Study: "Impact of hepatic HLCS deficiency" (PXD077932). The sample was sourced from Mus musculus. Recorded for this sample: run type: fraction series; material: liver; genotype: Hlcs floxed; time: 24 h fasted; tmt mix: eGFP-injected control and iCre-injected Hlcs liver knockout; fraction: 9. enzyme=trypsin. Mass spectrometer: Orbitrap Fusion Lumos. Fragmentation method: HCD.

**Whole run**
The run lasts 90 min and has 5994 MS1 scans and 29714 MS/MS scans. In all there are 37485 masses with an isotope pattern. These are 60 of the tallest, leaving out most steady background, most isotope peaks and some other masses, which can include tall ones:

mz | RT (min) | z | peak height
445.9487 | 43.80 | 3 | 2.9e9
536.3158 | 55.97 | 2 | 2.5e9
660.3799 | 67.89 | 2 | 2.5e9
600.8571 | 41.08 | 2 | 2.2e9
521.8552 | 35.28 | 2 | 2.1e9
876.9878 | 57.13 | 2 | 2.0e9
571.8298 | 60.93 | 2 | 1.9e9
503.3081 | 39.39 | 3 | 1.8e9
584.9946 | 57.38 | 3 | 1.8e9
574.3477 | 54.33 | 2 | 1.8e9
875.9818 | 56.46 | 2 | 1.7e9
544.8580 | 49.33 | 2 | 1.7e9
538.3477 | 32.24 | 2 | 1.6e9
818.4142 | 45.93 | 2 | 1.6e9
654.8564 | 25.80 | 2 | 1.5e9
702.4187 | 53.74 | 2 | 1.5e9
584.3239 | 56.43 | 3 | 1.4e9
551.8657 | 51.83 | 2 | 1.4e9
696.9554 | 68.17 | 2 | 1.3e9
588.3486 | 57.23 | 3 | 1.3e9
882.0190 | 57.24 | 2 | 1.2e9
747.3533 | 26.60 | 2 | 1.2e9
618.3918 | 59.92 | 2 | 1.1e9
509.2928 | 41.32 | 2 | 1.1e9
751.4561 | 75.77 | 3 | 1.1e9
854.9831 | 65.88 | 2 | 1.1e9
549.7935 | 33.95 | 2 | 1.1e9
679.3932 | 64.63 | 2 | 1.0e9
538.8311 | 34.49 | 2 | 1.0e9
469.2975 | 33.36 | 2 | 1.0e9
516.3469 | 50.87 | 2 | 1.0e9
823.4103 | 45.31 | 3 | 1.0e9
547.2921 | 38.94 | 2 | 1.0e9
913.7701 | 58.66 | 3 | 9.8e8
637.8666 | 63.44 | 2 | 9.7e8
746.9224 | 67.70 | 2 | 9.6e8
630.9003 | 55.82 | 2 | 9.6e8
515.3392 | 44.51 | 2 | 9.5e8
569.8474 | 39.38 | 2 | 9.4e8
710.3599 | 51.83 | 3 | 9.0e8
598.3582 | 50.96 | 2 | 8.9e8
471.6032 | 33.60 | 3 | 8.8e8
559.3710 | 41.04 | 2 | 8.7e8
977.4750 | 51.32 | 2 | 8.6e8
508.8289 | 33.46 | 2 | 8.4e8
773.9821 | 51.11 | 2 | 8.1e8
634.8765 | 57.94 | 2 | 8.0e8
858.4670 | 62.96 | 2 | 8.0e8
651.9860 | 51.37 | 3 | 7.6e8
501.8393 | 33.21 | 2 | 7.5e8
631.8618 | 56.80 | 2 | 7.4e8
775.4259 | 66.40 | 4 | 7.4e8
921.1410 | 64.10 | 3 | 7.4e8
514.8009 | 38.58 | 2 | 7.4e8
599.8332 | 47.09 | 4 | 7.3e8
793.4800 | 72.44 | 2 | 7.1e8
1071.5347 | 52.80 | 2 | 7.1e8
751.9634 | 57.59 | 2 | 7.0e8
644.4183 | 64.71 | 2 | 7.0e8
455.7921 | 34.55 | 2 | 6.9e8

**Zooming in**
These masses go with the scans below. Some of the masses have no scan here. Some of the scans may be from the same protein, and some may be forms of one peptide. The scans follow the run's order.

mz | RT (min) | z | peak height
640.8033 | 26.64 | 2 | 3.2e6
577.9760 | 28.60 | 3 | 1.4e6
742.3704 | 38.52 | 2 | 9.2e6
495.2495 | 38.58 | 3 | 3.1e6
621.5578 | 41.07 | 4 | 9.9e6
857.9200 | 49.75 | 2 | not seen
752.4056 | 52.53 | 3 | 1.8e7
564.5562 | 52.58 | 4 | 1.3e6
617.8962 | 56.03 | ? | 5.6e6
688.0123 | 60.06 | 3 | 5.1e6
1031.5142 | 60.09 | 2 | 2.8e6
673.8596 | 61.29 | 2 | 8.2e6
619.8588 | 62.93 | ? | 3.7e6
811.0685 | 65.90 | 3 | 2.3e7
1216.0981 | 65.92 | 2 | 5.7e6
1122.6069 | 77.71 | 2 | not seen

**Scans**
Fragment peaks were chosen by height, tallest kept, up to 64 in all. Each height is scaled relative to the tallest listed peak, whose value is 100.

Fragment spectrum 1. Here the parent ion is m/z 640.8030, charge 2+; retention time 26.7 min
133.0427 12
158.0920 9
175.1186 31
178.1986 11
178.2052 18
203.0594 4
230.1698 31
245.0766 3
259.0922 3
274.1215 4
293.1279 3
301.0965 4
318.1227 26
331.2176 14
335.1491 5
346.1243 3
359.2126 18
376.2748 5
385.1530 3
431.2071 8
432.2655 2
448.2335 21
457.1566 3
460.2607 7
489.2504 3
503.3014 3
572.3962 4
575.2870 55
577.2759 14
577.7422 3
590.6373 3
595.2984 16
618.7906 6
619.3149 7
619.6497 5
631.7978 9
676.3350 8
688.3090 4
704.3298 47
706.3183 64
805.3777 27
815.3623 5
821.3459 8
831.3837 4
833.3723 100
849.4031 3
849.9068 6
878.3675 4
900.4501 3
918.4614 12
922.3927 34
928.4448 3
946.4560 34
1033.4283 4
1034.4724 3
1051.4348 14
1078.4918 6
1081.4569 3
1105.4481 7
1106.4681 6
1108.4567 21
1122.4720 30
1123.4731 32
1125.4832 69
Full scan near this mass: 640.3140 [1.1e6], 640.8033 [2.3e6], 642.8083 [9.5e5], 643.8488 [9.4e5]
Plausible peptides: {"(tmt)-ETDEELC(cam)R": "confident"}
Assignments: y1 at 175.1186, y2 at 335.1491, y3 at 448.2335, y4 at 577.2759, y5 at 706.3183, y6 at 821.3459, y7 at 922.3927, b1 at 359.2126, b2 at 460.2607, b3 at 575.2870, b4 at 704.3298, b5 at 833.3723, b6 at 946.4560, y1-NH3 at 158.0920, y2-NH3 at 318.1227, y3-NH3 at 431.2071, y5-H2O at 688.3090, b5-H2O at 815.3623, b6-H2O at 928.4448, a1 at 331.2176, a2 at 432.2655, a4 at 676.3350, a5 at 805.3777, a6 at 918.4614, p-H2O^2 at 631.7978, int(DE) at 245.0766, int(EE) at 259.0922, int(LC(cam)) at 274.1215, int(TDE) at 346.1243, Imm-C(cam) at 133.0427, intact tag at 230.1698

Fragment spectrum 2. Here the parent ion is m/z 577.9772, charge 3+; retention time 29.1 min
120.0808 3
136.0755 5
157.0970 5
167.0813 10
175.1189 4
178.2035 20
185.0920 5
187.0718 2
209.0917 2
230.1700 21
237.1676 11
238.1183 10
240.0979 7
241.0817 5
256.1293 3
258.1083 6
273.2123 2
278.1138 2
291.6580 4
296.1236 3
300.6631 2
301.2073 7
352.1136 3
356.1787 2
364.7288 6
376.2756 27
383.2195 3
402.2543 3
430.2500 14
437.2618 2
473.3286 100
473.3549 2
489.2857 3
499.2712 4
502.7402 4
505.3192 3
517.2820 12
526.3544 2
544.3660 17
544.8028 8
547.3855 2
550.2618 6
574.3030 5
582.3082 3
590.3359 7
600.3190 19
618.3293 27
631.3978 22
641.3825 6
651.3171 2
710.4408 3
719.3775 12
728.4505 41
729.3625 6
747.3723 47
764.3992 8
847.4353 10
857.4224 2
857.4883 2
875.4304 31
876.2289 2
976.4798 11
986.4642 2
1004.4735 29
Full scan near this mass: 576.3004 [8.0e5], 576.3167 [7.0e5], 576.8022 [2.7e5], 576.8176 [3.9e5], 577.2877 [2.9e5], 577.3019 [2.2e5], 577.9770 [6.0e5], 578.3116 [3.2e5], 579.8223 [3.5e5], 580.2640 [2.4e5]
Plausible peptides: {"(tmt)-AESTEQEPSAPK(tmt)": "confident"}
Assignments: y1 at 376.2756, y2 at 473.3286, y2^2 at 237.1676, y3 at 544.3660, y4 at 631.3978, y5 at 728.4505, y5^2 at 364.7288, y6 at 857.4883, b1 at 301.2073, b2 at 430.2500, b3 at 517.2820, b4 at 618.3293, b5 at 747.3723, b6 at 875.4304, b7 at 1004.4735, y3-H2O at 526.3544, y5-H2O at 710.4408, b3-H2O at 499.2712, b4-H2O at 600.3190, b5-H2O at 729.3625, b6-H2O at 857.4224, b7-H2O at 986.4642, a1 at 273.2123, a2 at 402.2543, a3 at 489.2857, a4 at 590.3359, a5 at 719.3775, a6 at 847.4353, a7 at 976.4798, int(PS-CO) at 157.0970, int(PS-H2O) at 167.0813, int(PS) at 185.0920, int(PSA-H2O) at 238.1183, int(EQ-H2O) at 240.0979, int(PSA) at 256.1293, int(EQ) at 258.1083, intact tag at 230.1700

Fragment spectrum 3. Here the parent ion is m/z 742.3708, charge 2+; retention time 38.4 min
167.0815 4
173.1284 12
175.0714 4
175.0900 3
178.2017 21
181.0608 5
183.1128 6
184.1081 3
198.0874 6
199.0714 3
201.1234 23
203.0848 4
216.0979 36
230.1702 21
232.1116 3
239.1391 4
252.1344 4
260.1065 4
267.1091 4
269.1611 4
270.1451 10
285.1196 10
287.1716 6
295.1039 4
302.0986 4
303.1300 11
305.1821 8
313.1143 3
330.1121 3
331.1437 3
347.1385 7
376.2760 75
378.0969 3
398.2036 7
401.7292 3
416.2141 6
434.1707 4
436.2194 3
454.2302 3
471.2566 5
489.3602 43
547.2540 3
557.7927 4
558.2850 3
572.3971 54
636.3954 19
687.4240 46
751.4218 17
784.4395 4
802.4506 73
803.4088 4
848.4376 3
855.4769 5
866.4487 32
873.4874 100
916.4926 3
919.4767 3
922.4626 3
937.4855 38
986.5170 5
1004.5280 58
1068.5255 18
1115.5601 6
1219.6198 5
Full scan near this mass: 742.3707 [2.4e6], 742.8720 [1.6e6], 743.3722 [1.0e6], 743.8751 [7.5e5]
Plausible peptides: {"LSSQMADDM(ox)LK(tmt)": "confident"}
Assignments: y1 at 376.2760, y2 at 489.3602, y3 at 636.3954, y4 at 751.4218, y5 at 866.4487, y6 at 937.4855, y7 at 1068.5255, b2 at 201.1234, b4 at 416.2141, b5 at 547.2540, y3-CH4SO at 572.3971, y4-CH4SO at 687.4240, y5-CH4SO at 802.4506, y5-H2O at 848.4376, y6-CH4SO at 873.4874, y6-H2O at 919.4767, y7-CH4SO at 1004.5280, y9-CH4SO at 1219.6198, b2-H2O at 183.1128, b3-H2O at 270.1451, b4-H2O at 398.2036, a2 at 173.1284, int(SSQ-H2O) at 285.1196, int(ADD) at 302.0986, int(SSQ) at 303.1300, int(QMA) at 331.1437, int(SQM) at 347.1385, int(DDM(ox)) at 378.0969, int(SSQM) at 434.1707, intact tag at 230.1702

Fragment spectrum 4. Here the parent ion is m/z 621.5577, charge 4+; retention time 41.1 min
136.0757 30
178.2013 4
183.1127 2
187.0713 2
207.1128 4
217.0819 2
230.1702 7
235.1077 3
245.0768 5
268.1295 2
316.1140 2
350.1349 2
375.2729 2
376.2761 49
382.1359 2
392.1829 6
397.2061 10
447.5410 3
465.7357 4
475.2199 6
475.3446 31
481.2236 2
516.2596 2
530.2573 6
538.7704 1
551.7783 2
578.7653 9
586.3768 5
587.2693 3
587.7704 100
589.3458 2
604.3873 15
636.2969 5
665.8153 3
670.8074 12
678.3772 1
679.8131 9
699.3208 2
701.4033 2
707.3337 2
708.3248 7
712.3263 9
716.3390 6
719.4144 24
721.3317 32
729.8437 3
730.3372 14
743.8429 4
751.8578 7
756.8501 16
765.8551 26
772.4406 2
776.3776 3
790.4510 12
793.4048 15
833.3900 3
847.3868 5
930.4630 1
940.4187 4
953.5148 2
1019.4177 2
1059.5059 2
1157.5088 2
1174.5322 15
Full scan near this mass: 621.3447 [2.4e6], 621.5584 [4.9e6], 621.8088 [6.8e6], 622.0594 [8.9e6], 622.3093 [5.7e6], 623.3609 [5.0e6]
Plausible peptides: {"(tmt)-YREDHEDPSTAYADEVK(tmt)": "confident"}
Assignments: y1 at 376.2761, y2 at 475.3446, y3 at 604.3873, y4 at 719.4144, y5 at 790.4510, y6 at 953.5148, b3 at 678.3772, b4 at 793.4048, b4^2 at 397.2061, b5 at 930.4630, b5^2 at 465.7357, b6 at 1059.5059, b6^2 at 530.2573, b7 at 1174.5322, b7^2 at 587.7704, b7^3 at 392.1829, b8^2 at 636.2969, b9^2 at 679.8131, b10^2 at 730.3372, b11^2 at 765.8551, b12^2 at 847.3868, b14^2 at 940.4187, y3-H2O at 586.3768, y4-H2O at 701.4033, y5-H2O at 772.4406, b4-NH3 at 776.3776, b7-NH3 at 1157.5088, b7-H2O^2 at 578.7653, b9-H2O^2 at 670.8074, b10-H2O^2 at 721.3317, b11-H2O^2 at 756.8501, int(AD) at 187.0713, int(AY-CO) at 207.1128, int(ED-CO) at 217.0819, int(AY) at 235.1077, int(ED) at 245.0768, int(ADE) at 316.1140, int(YAD) at 350.1349, int(EDH) at 382.1359, Imm-Y at 136.0757, intact tag at 230.1702

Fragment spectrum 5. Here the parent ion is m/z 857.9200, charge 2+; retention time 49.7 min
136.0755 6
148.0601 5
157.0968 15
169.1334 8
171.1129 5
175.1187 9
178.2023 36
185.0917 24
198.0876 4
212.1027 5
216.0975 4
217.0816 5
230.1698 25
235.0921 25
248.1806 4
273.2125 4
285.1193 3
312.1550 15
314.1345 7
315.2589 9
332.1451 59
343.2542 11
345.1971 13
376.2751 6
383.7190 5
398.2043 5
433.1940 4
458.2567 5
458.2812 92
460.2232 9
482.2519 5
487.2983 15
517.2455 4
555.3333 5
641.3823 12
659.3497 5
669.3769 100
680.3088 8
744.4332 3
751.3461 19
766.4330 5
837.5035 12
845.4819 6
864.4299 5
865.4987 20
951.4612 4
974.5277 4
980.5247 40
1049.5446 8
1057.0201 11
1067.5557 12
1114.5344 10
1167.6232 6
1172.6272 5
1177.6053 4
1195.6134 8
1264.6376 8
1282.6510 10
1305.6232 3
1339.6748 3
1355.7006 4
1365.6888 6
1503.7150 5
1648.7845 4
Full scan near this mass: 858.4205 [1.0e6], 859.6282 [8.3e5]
Plausible peptides: {"(tmt)-IDPNPVDSQSTPSE": "confident"}
Assignments: y1 at 148.0601, y2 at 235.0921, y3 at 332.1451, y4 at 433.1940, b1 at 343.2542, b2 at 458.2812, b3 at 555.3333, b4 at 669.3769, b5 at 766.4330, b6 at 865.4987, b7 at 980.5247, b8 at 1067.5557, b9 at 1195.6134, b10 at 1282.6510, y2-H2O at 217.0816, y3-H2O at 314.1345, b8-H2O at 1049.5446, b9-H2O at 1177.6053, b10-H2O at 1264.6376, b11-H2O at 1365.6888, a1 at 315.2589, a4 at 641.3823, a6 at 837.5035, a9 at 1167.6232, int(PS-CO) at 157.0968, int(PS) at 185.0917, int(SQ-H2O) at 198.0876, int(PN) at 212.1027, int(SQ) at 216.0975, int(PVD) at 312.1550, intact tag at 230.1698

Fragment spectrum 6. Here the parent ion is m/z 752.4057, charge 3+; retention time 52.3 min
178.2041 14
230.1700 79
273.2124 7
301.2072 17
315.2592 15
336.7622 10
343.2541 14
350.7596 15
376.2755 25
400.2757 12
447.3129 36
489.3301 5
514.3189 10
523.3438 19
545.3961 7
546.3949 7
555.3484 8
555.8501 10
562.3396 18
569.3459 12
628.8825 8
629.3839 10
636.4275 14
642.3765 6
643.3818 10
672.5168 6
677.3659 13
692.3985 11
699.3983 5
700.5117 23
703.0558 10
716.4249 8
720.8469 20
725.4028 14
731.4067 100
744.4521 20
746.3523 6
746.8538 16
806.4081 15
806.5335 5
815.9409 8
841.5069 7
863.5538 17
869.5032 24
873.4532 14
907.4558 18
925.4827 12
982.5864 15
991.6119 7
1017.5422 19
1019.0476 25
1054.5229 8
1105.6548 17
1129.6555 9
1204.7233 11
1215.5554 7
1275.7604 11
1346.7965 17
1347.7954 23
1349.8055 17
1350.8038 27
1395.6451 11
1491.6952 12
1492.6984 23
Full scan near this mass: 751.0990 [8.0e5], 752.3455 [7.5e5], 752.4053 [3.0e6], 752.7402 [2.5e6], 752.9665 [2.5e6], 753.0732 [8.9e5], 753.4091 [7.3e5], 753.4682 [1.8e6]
Plausible peptides: {"(tmt)-IK(tmt)PPM(ox)C(cam)FTEDDAK(tmt)": "confident"}
Assignments: y1 at 376.2755, y2 at 447.3129, y3 at 562.3396, y4 at 677.3659, y5 at 806.4081, y6 at 907.4558, y7 at 1054.5229, b1 at 343.2541, b2 at 700.5117, b2^2 at 350.7596, b8^2 at 725.4028, y11-CH4SO at 1491.6952, a1 at 315.2592, a2 at 672.5168, intact tag at 230.1700

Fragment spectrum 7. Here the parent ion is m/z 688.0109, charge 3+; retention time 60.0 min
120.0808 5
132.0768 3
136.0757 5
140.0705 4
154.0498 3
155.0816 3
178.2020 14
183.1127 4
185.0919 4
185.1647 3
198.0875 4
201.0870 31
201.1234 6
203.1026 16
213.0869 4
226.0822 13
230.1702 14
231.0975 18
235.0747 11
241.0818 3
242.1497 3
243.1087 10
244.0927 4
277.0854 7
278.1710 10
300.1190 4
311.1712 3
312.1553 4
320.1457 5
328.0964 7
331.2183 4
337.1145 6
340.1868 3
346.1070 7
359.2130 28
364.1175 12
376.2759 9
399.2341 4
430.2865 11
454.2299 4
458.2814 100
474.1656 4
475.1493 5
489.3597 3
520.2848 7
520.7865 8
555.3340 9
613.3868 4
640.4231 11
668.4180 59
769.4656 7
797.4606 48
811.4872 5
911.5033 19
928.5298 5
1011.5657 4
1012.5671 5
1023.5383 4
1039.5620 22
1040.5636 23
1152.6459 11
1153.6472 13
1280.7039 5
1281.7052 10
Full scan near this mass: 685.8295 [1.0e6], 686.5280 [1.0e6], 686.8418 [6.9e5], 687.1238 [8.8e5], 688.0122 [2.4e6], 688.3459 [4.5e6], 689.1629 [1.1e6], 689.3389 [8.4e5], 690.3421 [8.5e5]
Plausible peptides: {"(tmt)-EVPLENQLQSM(ox)EVTEA": "confident"}
Assignments: y3 at 320.1457, b1 at 359.2130, b2 at 458.2814, b3 at 555.3340, b4 at 668.4180, b5 at 797.4606, b6 at 911.5033, b7 at 1039.5620, b8 at 1152.6459, b9 at 1280.7039, y2-H2O at 201.0870, a1 at 331.2183, a2 at 430.2865, a4 at 640.4231, a5 at 769.4656, a7 at 1011.5657, int(VT-H2O) at 183.1127, int(VT) at 201.1234, int(TE-CO) at 203.1026, int(TE-H2O) at 213.0869, int(EN-H2O) at 226.0822, int(TE) at 231.0975, int(SM(ox)) at 235.0747, int(QL) at 242.1497, int(NQ) at 243.1087, int(EN) at 244.0927, int(M(ox)E) at 277.0854, int(PLE) at 340.1868, int(SM(ox)E-H2O) at 346.1070, int(SM(ox)E) at 364.1175, int(PLEN) at 454.2299, intact tag at 230.1702, b7 13C at 1040.5636, b8 13C at 1153.6472

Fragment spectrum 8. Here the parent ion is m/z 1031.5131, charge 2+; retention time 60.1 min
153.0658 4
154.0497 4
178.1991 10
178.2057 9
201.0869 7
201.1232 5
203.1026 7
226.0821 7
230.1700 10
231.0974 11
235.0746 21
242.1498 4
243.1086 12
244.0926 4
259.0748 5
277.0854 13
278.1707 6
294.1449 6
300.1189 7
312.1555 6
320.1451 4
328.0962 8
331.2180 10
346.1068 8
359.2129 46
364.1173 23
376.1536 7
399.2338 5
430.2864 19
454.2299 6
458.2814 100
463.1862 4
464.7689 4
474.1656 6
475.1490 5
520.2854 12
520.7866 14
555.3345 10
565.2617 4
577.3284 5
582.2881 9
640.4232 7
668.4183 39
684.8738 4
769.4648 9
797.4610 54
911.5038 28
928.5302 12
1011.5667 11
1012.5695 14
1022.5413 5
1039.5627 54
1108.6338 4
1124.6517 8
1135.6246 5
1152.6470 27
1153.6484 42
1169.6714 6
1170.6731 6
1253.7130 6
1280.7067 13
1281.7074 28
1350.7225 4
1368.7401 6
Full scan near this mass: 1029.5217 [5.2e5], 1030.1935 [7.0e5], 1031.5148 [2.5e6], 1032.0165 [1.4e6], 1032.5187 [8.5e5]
Same neutral mass as scan 7, in a different charge state and at about the same time. Recurring here: that scan's b3, b4, b5, b6, b7, b8, b9 and y3.
Plausible peptides: {"(tmt)-EVPLENQLQSM(ox)EVTEA": "confident"}
Assignments: y3 at 320.1451, b1 at 359.2129, b2 at 458.2814, b3 at 555.3345, b4 at 668.4183, b5 at 797.4610, b6 at 911.5038, b7 at 1039.5627, b8 at 1152.6470, b9 at 1280.7067, y2-H2O at 201.0869, b7-NH3 at 1022.5413, b8-NH3 at 1135.6246, b10-NH3 at 1350.7225, a1 at 331.2180, a2 at 430.2864, a4 at 640.4232, a5 at 769.4648, a7 at 1011.5667, a8 at 1124.6517, int(VT) at 201.1232, int(TE-CO) at 203.1026, int(EN-H2O) at 226.0821, int(TE) at 231.0974, int(SM(ox)) at 235.0746, int(QL) at 242.1498, int(NQ) at 243.1086, int(EN) at 244.0926, int(M(ox)E-H2O) at 259.0748, int(M(ox)E) at 277.0854, int(SM(ox)E-H2O) at 346.1068, int(SM(ox)E) at 364.1173, int(M(ox)EV) at 376.1536, int(PLEN) at 454.2299, int(SM(ox)EV) at 463.1862, int(PLENQ) at 582.2881, intact tag at 230.1700, a7 13C at 1012.5695

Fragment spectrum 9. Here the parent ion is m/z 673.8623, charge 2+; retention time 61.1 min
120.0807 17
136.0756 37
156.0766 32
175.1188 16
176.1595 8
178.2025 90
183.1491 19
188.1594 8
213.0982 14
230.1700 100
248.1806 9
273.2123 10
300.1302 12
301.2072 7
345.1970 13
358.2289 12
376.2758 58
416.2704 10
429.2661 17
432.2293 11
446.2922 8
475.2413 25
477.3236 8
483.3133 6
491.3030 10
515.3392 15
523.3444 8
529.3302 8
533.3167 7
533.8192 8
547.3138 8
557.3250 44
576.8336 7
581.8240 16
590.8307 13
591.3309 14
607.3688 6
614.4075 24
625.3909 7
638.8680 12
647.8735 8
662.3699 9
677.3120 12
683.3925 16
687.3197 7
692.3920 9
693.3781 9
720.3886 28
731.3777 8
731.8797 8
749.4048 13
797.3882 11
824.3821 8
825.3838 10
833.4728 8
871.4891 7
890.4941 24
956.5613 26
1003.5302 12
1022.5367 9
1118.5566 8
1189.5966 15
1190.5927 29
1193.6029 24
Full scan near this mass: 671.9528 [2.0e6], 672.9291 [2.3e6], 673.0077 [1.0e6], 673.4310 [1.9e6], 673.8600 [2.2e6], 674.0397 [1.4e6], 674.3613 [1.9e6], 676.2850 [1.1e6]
Plausible peptides: {"(tmt)-DSMNFFK(tmt)": "fairly confident"}
Assignments: y1 at 376.2758, y2 at 523.3444, b1 at 345.1970, b2 at 432.2293, b4 at 677.3120, b5 at 824.3821, Imm-F at 120.0807, intact tag at 230.1700

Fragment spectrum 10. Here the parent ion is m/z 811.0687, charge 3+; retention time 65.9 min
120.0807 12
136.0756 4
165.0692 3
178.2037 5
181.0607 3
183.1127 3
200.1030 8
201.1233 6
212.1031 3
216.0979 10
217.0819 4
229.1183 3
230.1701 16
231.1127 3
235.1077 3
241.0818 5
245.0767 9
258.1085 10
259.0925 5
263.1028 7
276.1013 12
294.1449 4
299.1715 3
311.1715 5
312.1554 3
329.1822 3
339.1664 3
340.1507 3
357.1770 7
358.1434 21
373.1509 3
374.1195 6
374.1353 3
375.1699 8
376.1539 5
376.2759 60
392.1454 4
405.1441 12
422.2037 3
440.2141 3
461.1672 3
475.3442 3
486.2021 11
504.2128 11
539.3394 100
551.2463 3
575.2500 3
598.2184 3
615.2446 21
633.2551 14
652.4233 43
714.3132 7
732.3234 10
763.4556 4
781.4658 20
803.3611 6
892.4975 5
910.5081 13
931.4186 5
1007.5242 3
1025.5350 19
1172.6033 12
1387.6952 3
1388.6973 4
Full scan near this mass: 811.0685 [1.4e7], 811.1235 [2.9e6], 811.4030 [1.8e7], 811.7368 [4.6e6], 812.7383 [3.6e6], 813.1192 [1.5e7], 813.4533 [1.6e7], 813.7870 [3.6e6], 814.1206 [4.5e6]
Plausible peptides: {"EVM(ox)QEVAQLSQFDEELYK(tmt)": "confident"}
Assignments: y1 at 376.2759, y2 at 539.3394, y3 at 652.4233, y4 at 781.4658, y5 at 910.5081, y6 at 1025.5350, y7 at 1172.6033, y9 at 1387.6952, b2 at 229.1183, b3 at 376.1539, b4 at 504.2128, b5 at 633.2551, b6 at 732.3234, b7 at 803.3611, b8 at 931.4186, y4-H2O at 763.4556, y5-H2O at 892.4975, y6-H2O at 1007.5242, b3-CH4SO at 312.1554, b3-H2O at 358.1434, b4-CH4SO at 440.2141, b4-H2O at 486.2021, b5-H2O at 615.2446, b6-H2O at 714.3132, a2 at 201.1233, int(AQ) at 200.1030, int(SQ) at 216.0979, int(DE-CO) at 217.0819, int(FD-CO) at 235.1077, int(EE-H2O) at 241.0818, int(DE) at 245.0767, int(QE) at 258.1085, int(EE) at 259.0925, int(FD) at 263.1028, int(M(ox)Q) at 276.1013, int(VAQ) at 299.1715, int(QLS-H2O) at 311.1715, int(QLS) at 329.1822, int(QEV-H2O) at 339.1664, int(QEV) at 357.1770, int(DEE) at 374.1195, int(FDE-H2O) at 374.1353, int(VM(ox)Q) at 375.1699, int(FDE) at 392.1454, int(M(ox)QE) at 405.1441, Imm-F at 120.0807, Imm-Y at 136.0756, intact tag at 230.1701, y9 13C at 1388.6973

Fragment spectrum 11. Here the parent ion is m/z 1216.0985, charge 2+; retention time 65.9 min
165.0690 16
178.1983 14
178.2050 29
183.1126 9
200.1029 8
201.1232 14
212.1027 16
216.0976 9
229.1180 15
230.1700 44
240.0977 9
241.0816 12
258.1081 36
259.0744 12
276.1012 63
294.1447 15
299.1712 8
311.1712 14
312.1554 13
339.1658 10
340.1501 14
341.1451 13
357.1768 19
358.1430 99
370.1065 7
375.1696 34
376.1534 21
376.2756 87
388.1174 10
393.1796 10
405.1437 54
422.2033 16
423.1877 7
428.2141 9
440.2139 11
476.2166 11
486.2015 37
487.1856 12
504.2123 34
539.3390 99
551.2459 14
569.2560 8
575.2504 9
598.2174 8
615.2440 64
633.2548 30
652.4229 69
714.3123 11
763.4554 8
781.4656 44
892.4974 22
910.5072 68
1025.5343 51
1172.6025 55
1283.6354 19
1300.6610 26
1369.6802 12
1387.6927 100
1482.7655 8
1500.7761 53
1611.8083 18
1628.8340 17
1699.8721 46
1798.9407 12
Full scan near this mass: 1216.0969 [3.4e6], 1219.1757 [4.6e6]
Same neutral mass as scan 10, at another charge and at about the same time. Recurring here: scan 10's y1, y2, y3, y4, y5, y6, y7 and y9.
Plausible peptides: {"EVM(ox)QEVAQLSQFDEELYK(tmt)": "confident"}
Assignments: y1 at 376.2756, y2 at 539.3390, y3 at 652.4229, y4 at 781.4656, y5 at 910.5072, y6 at 1025.5343, y7 at 1172.6025, y8 at 1300.6610, y9 at 1387.6927, y10 at 1500.7761, y11 at 1628.8340, y12 at 1699.8721, y13 at 1798.9407, b2 at 229.1180, b3 at 376.1534, b4 at 504.2123, b5 at 633.2548, y4-H2O at 763.4554, y5-H2O at 892.4974, y8-NH3 at 1283.6354, y9-H2O at 1369.6802, y10-H2O at 1482.7655, y11-NH3 at 1611.8083, b3-CH4SO at 312.1554, b3-H2O at 358.1430, b4-CH4SO at 440.2139, b4-H2O at 486.2015, b4-NH3 at 487.1856, b5-CH4SO at 569.2560, b5-H2O at 615.2440, b6-H2O at 714.3123, a2 at 201.1232, a4 at 476.2166, int(AQ) at 200.1029, int(SQ) at 216.0976, int(QE-H2O) at 240.0977, int(QE) at 258.1081, int(M(ox)Q) at 276.1012, int(VAQ) at 299.1712, int(QEV-H2O) at 339.1658, int(QEV) at 357.1768, int(VM(ox)Q) at 375.1696, int(M(ox)QE) at 405.1437, int(QEVA) at 428.2141, intact tag at 230.1700

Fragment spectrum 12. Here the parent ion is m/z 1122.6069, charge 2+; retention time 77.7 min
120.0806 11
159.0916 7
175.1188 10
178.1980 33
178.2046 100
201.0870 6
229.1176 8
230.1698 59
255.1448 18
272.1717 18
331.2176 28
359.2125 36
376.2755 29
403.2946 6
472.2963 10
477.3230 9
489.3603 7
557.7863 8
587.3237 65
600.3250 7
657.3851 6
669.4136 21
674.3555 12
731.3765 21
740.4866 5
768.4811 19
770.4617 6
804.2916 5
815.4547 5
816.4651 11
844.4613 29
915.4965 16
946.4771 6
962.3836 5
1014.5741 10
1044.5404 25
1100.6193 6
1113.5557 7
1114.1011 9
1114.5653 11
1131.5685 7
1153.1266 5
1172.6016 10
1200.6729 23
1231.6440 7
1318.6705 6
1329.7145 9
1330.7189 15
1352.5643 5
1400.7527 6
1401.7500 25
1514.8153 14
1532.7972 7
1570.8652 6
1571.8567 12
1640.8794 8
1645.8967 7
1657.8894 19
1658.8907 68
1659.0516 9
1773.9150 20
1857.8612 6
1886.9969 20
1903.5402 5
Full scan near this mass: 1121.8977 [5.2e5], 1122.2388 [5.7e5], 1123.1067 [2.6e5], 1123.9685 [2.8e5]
Plausible peptides: {"(tmt)-ELDSGLAESVSTLIWAAPR": "confident"}
Assignments: y1 at 175.1188, y2 at 272.1717, y5 at 600.3250, y9 at 1014.5741, y11 at 1200.6729, y12 at 1329.7145, y13 at 1400.7527, y15 at 1570.8652, y16 at 1657.8894, b1 at 359.2125, b2 at 472.2963, b3 at 587.3237, b4 at 674.3555, b5 at 731.3765, b6 at 844.4613, b7 at 915.4965, b8 at 1044.5404, b9 at 1131.5685, y2-NH3 at 255.1448, b9-H2O at 1113.5557, a1 at 331.2176, a6 at 816.4651, p-NH3^2 at 1114.1011, Imm-W at 159.0916, intact tag at 230.1698

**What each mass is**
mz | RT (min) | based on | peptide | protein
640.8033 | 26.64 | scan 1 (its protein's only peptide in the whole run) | (tmt)-ETDEELC(cam)R | Nherf2 (rests on one peptide)
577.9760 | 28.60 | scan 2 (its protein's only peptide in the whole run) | (tmt)-AESTEQEPSAPK(tmt) | Cpsf1 (rests on one peptide)
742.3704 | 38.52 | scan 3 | LSSQMADDM(ox)LK(tmt) | Gcat
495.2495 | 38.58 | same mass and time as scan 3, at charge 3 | LSSQMADDM(ox)LK(tmt) | Gcat
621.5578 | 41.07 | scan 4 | (tmt)-YREDHEDPSTAYADEVK(tmt) | Etnppl
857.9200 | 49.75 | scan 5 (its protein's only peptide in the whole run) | (tmt)-IDPNPVDSQSTPSE | Tiprl (rests on one peptide)
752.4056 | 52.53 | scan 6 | (tmt)-IK(tmt)PPM(ox)C(cam)FTEDDAK(tmt) | Etnppl
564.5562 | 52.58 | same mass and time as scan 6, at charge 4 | (tmt)-IK(tmt)PPM(ox)C(cam)FTEDDAK(tmt) | Etnppl
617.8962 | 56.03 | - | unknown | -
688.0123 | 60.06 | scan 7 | (tmt)-EVPLENQLQSM(ox)EVTEA | Sars1
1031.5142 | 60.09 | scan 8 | (tmt)-EVPLENQLQSM(ox)EVTEA | Sars1
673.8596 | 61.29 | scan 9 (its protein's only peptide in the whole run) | (tmt)-DSMNFFK(tmt) | Cyp3a25 (rests on one peptide)
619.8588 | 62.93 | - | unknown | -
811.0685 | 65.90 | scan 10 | EVM(ox)QEVAQLSQFDEELYK(tmt) | Sars1
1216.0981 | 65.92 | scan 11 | EVM(ox)QEVAQLSQFDEELYK(tmt) | Sars1
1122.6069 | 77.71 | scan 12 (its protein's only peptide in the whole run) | (tmt)-ELDSGLAESVSTLIWAAPR | Ist1 (rests on one peptide)

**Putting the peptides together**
- Scans 4 and 6: 2 peptides of Ethanolamine-phosphate phospho-lyase (Etnppl, Q8BWU8). These scans cover residues 178-194 and 411-423 of its 499 residues.
- Scans 7, 8, 10 and 11: 2 peptides of Serine--tRNA ligase, cytoplasmic (Sars1, P26638). These scans cover residues 232-249 and 497-512 of its 512 residues.